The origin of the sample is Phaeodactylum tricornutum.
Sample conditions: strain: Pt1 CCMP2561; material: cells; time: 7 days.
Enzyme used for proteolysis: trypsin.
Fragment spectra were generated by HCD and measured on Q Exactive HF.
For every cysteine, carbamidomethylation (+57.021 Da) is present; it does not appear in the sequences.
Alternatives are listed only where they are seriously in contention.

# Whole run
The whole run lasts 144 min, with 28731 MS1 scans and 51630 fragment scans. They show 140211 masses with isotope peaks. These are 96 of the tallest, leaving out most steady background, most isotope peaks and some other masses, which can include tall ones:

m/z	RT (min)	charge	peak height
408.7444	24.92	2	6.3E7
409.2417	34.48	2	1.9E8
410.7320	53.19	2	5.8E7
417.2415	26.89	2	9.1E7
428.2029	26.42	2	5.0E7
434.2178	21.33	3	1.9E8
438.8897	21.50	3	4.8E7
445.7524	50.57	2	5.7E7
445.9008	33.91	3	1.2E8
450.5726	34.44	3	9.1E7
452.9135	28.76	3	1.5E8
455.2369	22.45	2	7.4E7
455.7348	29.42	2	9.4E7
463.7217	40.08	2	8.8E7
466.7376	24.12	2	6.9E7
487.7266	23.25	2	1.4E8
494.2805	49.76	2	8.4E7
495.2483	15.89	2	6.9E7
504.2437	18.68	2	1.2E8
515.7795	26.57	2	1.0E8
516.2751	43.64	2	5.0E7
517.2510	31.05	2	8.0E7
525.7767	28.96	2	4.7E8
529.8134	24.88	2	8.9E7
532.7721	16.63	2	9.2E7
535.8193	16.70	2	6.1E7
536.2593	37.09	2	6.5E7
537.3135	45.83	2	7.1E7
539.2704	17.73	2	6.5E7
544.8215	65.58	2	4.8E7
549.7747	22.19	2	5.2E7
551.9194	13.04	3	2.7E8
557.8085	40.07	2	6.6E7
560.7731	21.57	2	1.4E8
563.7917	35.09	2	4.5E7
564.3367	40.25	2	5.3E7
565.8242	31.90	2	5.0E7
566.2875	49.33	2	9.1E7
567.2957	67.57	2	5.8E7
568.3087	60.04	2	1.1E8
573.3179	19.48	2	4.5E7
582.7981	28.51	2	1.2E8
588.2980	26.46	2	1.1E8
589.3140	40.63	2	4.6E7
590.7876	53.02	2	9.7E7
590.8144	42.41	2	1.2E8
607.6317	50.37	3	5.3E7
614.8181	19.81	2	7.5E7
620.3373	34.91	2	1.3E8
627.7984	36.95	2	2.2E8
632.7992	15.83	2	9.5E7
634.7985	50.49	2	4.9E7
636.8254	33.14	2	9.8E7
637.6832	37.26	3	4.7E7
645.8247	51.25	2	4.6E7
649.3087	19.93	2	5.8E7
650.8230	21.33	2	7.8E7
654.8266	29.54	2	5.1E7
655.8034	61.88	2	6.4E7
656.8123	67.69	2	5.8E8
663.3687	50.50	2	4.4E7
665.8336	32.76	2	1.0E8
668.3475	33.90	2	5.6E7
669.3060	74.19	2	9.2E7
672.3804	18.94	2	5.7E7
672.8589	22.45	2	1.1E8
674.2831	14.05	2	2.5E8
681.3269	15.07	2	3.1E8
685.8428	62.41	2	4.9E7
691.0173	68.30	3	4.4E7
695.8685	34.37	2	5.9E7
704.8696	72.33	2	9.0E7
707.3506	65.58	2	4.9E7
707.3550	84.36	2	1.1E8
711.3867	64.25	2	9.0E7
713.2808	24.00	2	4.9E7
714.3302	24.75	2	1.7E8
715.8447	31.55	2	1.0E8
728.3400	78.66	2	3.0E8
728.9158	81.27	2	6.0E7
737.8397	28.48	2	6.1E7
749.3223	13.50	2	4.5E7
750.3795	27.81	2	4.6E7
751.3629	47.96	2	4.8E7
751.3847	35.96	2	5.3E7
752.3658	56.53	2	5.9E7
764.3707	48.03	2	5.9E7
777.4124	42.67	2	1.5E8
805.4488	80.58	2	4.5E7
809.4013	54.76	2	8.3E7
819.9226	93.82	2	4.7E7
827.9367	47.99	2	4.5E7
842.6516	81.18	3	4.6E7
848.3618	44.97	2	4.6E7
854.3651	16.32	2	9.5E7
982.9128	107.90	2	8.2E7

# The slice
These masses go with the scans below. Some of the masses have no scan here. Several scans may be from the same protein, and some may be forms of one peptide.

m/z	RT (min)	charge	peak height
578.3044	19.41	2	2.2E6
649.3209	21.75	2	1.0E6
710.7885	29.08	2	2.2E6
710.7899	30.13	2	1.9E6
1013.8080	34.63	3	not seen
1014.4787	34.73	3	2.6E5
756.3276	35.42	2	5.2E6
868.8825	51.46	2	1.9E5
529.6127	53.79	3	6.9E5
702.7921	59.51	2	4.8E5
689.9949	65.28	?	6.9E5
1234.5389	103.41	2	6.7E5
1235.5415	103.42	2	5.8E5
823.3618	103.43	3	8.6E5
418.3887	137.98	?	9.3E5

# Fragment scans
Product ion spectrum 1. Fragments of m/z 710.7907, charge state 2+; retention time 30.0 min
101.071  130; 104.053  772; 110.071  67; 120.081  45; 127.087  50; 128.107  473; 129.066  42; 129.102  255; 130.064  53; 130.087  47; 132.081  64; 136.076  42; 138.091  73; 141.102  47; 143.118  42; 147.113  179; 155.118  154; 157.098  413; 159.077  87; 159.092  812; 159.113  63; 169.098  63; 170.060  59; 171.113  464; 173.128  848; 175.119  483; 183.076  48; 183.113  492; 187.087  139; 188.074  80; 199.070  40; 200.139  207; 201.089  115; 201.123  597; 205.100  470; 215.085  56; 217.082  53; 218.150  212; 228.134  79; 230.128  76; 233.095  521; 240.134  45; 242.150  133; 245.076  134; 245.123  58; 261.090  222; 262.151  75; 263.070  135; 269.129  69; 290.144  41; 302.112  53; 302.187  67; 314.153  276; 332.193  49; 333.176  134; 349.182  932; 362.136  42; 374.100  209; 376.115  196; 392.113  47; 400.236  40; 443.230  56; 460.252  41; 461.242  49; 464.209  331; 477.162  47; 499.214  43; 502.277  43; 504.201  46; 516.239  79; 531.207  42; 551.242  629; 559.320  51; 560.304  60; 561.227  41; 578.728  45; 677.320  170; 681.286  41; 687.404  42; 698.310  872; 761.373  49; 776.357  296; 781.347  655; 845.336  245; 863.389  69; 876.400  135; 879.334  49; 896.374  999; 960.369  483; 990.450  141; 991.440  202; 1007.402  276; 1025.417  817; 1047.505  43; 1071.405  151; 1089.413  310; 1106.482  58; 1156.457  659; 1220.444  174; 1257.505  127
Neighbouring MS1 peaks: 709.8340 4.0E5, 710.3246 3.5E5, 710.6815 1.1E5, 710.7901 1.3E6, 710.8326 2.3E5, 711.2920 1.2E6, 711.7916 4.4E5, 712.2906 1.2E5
Leading candidate: VTMEDM[+15.9949]FSDSSR
ID confidence: 0.99
Source protein: Uncharacterized protein (PTTT1_LOCUS46718, A0A8J9TLJ4)
Fragment ions:
896.374: y8-CH4SO
349.182: y3
698.310: y6
173.128: a2
1025.417: y9-CH4SO
104.053: imm(M)
1156.457: y10-CH4SO
781.347: y7-CH4SO
551.242: y5
201.123: b2
183.113: b2-H2O
960.369: y8
175.119: y1
464.209: y4
1089.413: y9
314.153: b3-H2O
845.336: y7
374.100: internal EDM[+15.9949]-H2O
376.115: internal MED
1220.444: y10
1071.405: y9-H2O
1257.505: y11-CH4SO
262.151: y2
245.123: y2-NH3
392.113: internal EDM[+15.9949]
477.162: internal TMED
120.081: imm(F)
362.136: internal TME
681.286: y6-NH3

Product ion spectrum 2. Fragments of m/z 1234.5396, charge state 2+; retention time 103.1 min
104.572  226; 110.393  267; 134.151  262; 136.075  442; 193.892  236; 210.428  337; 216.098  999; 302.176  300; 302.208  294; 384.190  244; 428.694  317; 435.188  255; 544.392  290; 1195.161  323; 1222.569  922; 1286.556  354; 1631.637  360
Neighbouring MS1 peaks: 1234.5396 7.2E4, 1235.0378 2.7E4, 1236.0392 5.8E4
Leading candidate: NTGGYVGDVGFDPLGFSDNFDM[+15.9949]K
ID confidence: 0.60
Source protein: Uncharacterized protein (PTTT1_LOCUS46718, A0A8J9TLJ4), if the peptide is right
Fragment ions:
216.098: b2
1222.569: y11-CH4SO
136.075: imm(Y)
1286.556: y11
435.188: internal YVGD

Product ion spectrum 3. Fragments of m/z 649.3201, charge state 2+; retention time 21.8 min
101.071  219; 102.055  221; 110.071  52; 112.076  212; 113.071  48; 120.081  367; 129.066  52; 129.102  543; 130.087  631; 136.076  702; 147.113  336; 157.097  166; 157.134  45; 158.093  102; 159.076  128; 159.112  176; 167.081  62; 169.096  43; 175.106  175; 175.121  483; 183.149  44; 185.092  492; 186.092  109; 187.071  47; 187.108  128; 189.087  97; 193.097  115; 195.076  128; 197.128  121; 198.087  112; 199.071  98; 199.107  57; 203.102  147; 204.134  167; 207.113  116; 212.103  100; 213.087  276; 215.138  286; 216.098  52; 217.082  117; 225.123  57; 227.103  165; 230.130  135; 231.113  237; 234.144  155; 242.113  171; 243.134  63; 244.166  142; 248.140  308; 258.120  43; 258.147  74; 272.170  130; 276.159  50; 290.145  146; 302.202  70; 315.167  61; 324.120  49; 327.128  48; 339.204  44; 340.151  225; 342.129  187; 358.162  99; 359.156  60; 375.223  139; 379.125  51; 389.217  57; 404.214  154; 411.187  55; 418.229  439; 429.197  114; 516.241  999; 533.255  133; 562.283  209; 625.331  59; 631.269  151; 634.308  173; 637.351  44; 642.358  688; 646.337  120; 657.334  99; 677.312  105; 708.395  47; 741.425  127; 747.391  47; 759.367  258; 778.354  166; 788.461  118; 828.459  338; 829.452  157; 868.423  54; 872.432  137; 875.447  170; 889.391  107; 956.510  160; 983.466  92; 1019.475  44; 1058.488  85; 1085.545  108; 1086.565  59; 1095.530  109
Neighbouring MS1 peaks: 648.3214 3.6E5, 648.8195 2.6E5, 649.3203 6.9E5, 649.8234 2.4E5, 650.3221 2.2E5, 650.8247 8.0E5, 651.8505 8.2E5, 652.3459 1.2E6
Leading candidate: TTGYTQLEAEGK
ID confidence: 0.95
Source protein: PAS domain-containing protein (PHATRDRAFT_45142, B7FWL4)
Fragment ions:
136.076: imm(Y)
130.087: y1-NH3
129.102: y1-H2O
185.092: b2-H2O
147.113: y1
102.055: imm(E)
101.071: imm(Q)
175.106: a2
242.113: b3-H2O
875.447: y8
204.134: y2
404.214: y4
203.102: b2
533.255: y5
187.108: y2-NH3
646.337: y6
1095.530: y10
315.167: y3-H2O

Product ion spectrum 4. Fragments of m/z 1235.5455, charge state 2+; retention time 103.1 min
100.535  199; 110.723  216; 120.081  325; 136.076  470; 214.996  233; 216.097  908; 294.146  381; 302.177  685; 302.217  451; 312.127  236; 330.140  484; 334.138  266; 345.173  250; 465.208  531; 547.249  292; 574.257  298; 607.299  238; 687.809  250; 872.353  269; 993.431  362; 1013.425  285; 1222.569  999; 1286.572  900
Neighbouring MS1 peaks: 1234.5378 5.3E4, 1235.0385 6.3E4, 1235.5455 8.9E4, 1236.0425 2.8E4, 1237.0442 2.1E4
Leading candidate: NTGGYVGDVGFDPLGFSDNFDM[+15.9949]K with an M+2 precursor
ID confidence: 0.60
Source protein: Uncharacterized protein (PTTT1_LOCUS46718, A0A8J9TLJ4), if the peptide is right
Fragment ions:
1222.569: y11-CH4SO
216.097: b2
1286.572: y11
330.140: b4
136.076: imm(Y)
294.146: y2
120.081: imm(F)
574.257: b6-H2O
872.353: y7
312.127: b4-H2O

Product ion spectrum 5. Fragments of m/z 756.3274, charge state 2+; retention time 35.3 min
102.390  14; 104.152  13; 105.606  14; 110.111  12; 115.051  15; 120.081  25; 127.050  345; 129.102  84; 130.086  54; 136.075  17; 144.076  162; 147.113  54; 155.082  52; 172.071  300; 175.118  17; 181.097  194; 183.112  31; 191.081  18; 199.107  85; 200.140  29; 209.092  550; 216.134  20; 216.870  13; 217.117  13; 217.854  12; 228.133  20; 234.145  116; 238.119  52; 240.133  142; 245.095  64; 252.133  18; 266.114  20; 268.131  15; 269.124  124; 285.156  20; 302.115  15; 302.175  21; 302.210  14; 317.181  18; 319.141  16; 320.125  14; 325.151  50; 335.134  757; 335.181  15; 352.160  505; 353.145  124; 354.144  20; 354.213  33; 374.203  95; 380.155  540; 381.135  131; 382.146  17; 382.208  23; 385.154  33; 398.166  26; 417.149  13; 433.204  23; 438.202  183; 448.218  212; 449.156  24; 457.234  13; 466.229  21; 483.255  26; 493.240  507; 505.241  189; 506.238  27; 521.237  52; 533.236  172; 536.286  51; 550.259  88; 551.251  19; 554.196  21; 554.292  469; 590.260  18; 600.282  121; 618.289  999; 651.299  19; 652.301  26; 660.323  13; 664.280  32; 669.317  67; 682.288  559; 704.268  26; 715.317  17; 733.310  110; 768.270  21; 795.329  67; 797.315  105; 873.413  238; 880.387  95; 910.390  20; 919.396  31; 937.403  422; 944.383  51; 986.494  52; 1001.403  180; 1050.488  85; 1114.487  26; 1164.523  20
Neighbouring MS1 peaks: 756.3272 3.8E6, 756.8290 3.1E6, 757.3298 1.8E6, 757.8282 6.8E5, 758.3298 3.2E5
Leading candidate: EPGNLGFDPM[+15.9949]GM[+15.9949]SK
ID confidence: 0.99
Source protein: Uncharacterized protein (PTTT1_LOCUS46718, A0A8J9TLJ4)
Fragment ions:
618.289: y6-CH4SO
682.288: y6
209.092: b2-H2O
380.155: b4-H2O
493.240: b5-H2O
937.403: y9-CH4SO
438.202: y4
1001.403: y9
269.124: internal PGN
234.145: y2
797.315: y7
880.387: y8-CH4SO
374.203: y4-CH4SO
550.259: b6-H2O
199.107: a2
1050.488: y10-CH4SO
129.102: y1-H2O
130.086: y1-NH3
147.113: y1
521.237: y5-CH4SO
944.383: y8
664.280: y6-H2O
1114.487: y10
398.166: b4
120.081: imm(F)
382.208: internal PGNL
433.204: internal LGFD
910.390: b9-NH3
266.114: b3-H2O
216.134: y2-H2O
285.156: internal GNL
317.181: y3-CH4SO
302.115: internal PM[+15.9949]G
320.125: internal GFD
217.117: y2-NH3

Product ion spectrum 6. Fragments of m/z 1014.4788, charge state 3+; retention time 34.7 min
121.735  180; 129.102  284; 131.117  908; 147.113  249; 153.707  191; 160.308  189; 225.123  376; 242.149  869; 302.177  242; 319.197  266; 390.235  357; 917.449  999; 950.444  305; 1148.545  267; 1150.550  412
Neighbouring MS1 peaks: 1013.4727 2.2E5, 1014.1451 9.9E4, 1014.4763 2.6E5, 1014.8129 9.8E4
Leading candidate: IQPTNALATHTENPEDGTSGSPSDEVAATK with an M+3 precursor
ID confidence: 0.50
Competing matches: IQPTN[+0.9840]ALATHTENPEDGTSGSPSDEVAATK with an M+2 precursor - 0.05; IQPTNALATHTEN[+0.9840]PEDGTSGSPSDEVAATK with an M+2 precursor - 0.05
Either deamidation, or the instrument picked a heavier isotope.
Source protein: PAS domain-containing protein (PHATRDRAFT_45142, B7FWL4), if the peptide is right
Fragment ions for the first candidate:
917.449: y9
242.149: b2
225.123: b2-NH3
390.235: y4
129.102: y1-H2O
1148.545: y12
319.197: y3
147.113: y1

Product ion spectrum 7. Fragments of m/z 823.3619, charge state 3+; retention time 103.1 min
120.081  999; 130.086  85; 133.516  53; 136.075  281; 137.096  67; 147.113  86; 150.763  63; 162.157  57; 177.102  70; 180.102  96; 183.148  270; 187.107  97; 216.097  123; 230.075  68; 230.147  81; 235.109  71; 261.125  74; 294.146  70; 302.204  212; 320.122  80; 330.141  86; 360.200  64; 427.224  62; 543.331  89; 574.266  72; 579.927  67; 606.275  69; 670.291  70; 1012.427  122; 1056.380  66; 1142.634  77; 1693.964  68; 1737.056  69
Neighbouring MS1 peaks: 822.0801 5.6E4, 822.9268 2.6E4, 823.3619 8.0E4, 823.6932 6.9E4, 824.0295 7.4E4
Leading candidate: NTGGYVGDVGFDPLGFSDNFDM[+15.9949]K
ID confidence: 0.60
Source protein: Uncharacterized protein (PTTT1_LOCUS46718, A0A8J9TLJ4), if the peptide is right
Fragment ions:
120.081: imm(F)
136.075: imm(Y)
216.097: b2
147.113: y1
330.141: b4
130.086: y1-NH3
320.122: internal GFD
574.266: b6-H2O
235.109: internal FS
294.146: y2
670.291: y5
230.075: internal DN

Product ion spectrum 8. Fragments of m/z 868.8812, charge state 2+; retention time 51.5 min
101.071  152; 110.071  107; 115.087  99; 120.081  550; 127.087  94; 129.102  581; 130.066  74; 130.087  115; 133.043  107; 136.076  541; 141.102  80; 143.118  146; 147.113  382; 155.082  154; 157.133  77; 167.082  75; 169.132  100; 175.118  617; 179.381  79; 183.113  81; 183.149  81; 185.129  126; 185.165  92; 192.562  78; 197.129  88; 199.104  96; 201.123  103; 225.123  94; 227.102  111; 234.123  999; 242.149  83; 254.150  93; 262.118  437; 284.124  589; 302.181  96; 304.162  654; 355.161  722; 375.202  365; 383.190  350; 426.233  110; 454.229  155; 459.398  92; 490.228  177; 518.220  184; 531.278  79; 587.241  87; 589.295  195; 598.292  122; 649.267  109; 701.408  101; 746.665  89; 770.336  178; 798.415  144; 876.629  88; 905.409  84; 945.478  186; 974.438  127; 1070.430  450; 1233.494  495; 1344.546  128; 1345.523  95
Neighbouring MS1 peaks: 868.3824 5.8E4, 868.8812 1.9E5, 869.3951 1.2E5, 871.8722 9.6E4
Leading candidate: NFLQYGSNYETDER with an M+1 precursor
ID confidence: 0.99
Source protein: PAS domain-containing protein (PHATRDRAFT_45142, B7FWL4)
Fragment ions:
234.123: a2
304.162: y2
175.118: y1
120.081: imm(F)
136.076: imm(Y)
1233.494: y10
1070.430: y9
262.118: b2
375.202: b3
101.071: imm(Q)
1344.546: y11-NH3
649.267: y5
242.149: internal LQ

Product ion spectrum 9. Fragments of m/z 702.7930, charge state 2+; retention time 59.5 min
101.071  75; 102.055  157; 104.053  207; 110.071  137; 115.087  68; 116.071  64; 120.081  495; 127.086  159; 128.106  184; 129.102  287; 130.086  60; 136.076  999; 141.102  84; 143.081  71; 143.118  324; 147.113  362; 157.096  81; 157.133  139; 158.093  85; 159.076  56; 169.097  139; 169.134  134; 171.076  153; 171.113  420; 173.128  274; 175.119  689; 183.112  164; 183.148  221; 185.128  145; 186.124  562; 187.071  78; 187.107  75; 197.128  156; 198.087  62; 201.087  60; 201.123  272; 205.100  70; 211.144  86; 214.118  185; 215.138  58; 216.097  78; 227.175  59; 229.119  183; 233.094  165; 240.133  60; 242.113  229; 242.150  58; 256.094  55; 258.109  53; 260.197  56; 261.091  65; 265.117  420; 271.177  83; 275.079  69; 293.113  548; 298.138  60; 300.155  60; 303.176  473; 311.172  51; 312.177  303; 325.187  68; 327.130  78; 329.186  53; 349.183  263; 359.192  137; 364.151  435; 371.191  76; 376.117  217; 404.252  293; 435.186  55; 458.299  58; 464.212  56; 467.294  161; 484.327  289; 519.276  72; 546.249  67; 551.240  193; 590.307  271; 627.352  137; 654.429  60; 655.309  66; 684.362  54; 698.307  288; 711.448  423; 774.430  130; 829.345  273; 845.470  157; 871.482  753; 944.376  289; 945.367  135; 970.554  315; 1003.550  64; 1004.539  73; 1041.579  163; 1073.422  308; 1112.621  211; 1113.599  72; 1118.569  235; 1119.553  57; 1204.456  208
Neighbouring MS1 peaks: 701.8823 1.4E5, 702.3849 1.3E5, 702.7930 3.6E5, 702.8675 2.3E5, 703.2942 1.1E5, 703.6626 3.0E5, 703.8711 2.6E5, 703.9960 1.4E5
Against scan 1, the neutral mass is about 16.00 Da lighter. Recurring here: that scan's b2, y1, y3, y4, y5 and y6. Moved by the same mass: that scan's y7 to 829.345, y8 to 944.376, y9 to 1073.422, y10 to 1204.456.
Leading candidate: VTMEDMFSDSSR
ID confidence: 0.99
Source protein: Uncharacterized protein (PTTT1_LOCUS46718, A0A8J9TLJ4)
Fragment ions:
175.119: y1
120.081: imm(F)
1073.422: y9
944.376: y8
698.307: y6
173.128: a2
829.345: y7
201.123: b2
349.183: y3
376.117: internal MED
1204.456: y10
104.053: imm(M)
551.240: y5
183.112: b2-H2O
102.055: imm(E)
158.093: y1-NH3
464.212: y4
Probable co-eluting peptide: YEAAVCGGIPVIR, charge 2, m/z 702.87; its peaks: b2 293.113, b3 364.151, b4 435.186, y6 654.429, y7 711.448, y8 871.482, y9 970.554, y10 1041.579, y11 1112.621

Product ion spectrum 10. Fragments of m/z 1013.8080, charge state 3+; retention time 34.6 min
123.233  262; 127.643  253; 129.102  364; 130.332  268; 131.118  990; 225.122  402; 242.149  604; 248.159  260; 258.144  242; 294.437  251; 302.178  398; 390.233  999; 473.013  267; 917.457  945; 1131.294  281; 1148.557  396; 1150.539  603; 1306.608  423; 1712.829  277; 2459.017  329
Leading candidate: IQPTNALATHTENPEDGTSGSPSDEVAATK with an M+1 precursor
ID confidence: 0.25
Competing matches: IQPTN[+0.9840]ALATHTENPEDGTSGSPSDEVAATK - 0.20; IQPTNALATHTEN[+0.9840]PEDGTSGSPSDEVAATK - 0.15
Either deamidation, or the instrument picked a heavier isotope.
Source protein: PAS domain-containing protein (PHATRDRAFT_45142, B7FWL4), if the peptide is right
Fragment ions for the first candidate:
390.233: y4
917.457: y9
242.149: b2
1306.608: y14
225.122: b2-NH3
129.102: y1-H2O
248.159: y2

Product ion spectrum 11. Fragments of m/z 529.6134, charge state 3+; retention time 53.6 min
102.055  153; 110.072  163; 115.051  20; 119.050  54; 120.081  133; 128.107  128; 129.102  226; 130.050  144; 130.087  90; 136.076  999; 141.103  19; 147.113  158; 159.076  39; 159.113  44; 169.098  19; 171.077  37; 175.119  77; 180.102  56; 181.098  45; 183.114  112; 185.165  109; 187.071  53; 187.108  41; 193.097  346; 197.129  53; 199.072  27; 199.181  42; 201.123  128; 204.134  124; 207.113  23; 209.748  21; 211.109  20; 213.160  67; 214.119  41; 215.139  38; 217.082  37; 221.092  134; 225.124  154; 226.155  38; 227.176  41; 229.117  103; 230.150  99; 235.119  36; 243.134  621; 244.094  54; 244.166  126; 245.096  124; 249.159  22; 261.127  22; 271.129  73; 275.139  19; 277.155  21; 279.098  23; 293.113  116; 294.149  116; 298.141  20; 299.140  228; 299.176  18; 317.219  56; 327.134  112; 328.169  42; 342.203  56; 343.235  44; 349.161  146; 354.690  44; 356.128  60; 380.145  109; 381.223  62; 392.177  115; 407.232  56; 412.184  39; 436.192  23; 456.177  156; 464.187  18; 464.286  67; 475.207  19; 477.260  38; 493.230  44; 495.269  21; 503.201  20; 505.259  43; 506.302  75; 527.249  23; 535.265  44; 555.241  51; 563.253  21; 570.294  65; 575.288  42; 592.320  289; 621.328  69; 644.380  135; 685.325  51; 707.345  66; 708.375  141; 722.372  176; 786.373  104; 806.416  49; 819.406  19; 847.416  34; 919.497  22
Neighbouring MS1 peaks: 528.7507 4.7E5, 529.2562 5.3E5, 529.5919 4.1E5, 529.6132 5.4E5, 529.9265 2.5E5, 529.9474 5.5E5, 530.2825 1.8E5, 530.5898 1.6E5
Leading candidate: YYEVILVDPNHPK
ID confidence: 0.99
Source protein: Ribosomal protein L15 (PHATR_25714, B5Y502)
Fragment ions:
136.076: imm(Y)
592.320: y5
299.140: a2
129.102: y1-H2O
110.072: imm(H)
147.113: y1
456.177: b3
102.055: imm(E)
349.161: internal PNH
244.166: y2
327.134: b2
130.087: y1-NH3
707.345: y6
381.223: y3
342.203: internal EVI
555.241: b4
806.416: y7
575.288: y5-NH3
477.260: y4-H2O
226.155: y2-H2O
527.249: a4
919.497: y8
495.269: y4
464.187: internal DPNH

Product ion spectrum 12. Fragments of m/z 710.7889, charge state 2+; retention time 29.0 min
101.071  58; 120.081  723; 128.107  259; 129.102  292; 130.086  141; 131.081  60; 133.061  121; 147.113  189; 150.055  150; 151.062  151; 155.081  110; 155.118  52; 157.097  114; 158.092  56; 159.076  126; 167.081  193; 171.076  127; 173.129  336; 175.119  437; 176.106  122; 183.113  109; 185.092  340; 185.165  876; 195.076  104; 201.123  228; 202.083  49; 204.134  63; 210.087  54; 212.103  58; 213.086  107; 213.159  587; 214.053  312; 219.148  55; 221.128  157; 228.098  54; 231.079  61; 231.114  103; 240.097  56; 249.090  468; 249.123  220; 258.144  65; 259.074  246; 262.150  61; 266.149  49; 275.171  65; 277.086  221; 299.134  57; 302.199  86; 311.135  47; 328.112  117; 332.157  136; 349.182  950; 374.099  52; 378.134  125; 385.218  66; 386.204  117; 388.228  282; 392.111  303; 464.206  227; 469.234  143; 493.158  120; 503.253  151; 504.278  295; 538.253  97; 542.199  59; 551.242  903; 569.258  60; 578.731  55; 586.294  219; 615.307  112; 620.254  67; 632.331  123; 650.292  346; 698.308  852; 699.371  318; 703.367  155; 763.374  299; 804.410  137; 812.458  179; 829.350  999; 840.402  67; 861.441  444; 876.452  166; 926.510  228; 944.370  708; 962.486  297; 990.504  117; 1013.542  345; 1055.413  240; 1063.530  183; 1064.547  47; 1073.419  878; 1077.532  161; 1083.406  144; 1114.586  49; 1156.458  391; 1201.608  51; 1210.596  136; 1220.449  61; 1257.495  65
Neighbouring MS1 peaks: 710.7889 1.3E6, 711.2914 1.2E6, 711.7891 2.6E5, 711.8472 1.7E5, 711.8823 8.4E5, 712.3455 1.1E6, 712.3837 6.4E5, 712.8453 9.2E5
The same precursor as scan 1. A modification may sit on another residue here, which would move the fragments between the two sites. The peaks in common include that scan's b2, y1, y2, y3, y4, y5, y6 and y10.
Leading candidate: VTM[+15.9949]EDMFSDSSR
ID confidence: 0.99
Source protein: Uncharacterized protein (PTTT1_LOCUS46718, A0A8J9TLJ4)
Fragment ions:
829.350: y7
349.182: y3
551.242: y5
1073.419: y9
698.308: y6
120.081: imm(F)
944.370: y8
175.119: y1
1156.458: y10-CH4SO
173.129: a2
392.111: internal M[+15.9949]ED
1055.413: y9-H2O
201.123: b2
464.206: y4
332.157: y3-NH3
378.134: internal TM[+15.9949]E
493.158: internal TM[+15.9949]ED
183.113: b2-H2O
1257.495: y11-CH4SO
1220.449: y10
262.150: y2
158.092: y1-NH3
374.099: internal M[+15.9949]ED-H2O

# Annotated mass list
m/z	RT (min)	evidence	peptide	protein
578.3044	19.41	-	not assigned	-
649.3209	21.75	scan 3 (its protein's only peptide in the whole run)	TTGYTQLEAEGK	PAS domain-containing protein (B7FWL4) (rests on one peptide)
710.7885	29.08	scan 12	VTM[+15.9949]EDMFSDSSR	Uncharacterized protein (A0A8J9TLJ4)
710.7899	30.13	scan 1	VTMEDM[+15.9949]FSDSSR	Uncharacterized protein (A0A8J9TLJ4)
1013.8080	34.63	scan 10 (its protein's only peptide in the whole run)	IQPTNALATHTENPEDGTSGSPSDEVAATK with an M+1 precursor (only a guess)	PAS domain-containing protein (B7FWL4), if the peptide is right (rests on one peptide)
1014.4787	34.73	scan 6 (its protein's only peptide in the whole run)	IQPTNALATHTENPEDGTSGSPSDEVAATK with an M+3 precursor (only a guess)	PAS domain-containing protein (B7FWL4), if the peptide is right (rests on one peptide)
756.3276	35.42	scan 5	EPGNLGFDPM[+15.9949]GM[+15.9949]SK	Uncharacterized protein (A0A8J9TLJ4)
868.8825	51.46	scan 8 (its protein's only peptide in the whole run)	NFLQYGSNYETDER with an M+1 precursor	PAS domain-containing protein (B7FWL4) (rests on one peptide)
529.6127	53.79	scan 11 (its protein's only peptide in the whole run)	YYEVILVDPNHPK	Ribosomal protein L15 (B5Y502) (rests on one peptide)
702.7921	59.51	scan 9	VTMEDMFSDSSR	Uncharacterized protein (A0A8J9TLJ4)
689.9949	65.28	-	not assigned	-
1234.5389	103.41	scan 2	NTGGYVGDVGFDPLGFSDNFDM[+15.9949]K (uncertain)	Uncharacterized protein (A0A8J9TLJ4), if the peptide is right
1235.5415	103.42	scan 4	NTGGYVGDVGFDPLGFSDNFDM[+15.9949]K with an M+2 precursor (uncertain)	Uncharacterized protein (A0A8J9TLJ4), if the peptide is right
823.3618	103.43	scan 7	NTGGYVGDVGFDPLGFSDNFDM[+15.9949]K (uncertain)	Uncharacterized protein (A0A8J9TLJ4), if the peptide is right
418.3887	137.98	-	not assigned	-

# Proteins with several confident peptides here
- Scans 1, 5, 9 and 12: 2 peptides of Uncharacterized protein (PTTT1_LOCUS46718, A0A8J9TLJ4). These scans cover residues 114-139 of its 179 residues. Scans 2, 4 and 7 may belong here too.
- Scans 3 and 8: 2 peptides of PAS domain-containing protein (PHATRDRAFT_45142, B7FWL4). These scans cover residues 262-275 and 772-783 of its 867 residues. Scans 6 and 10 may belong here too.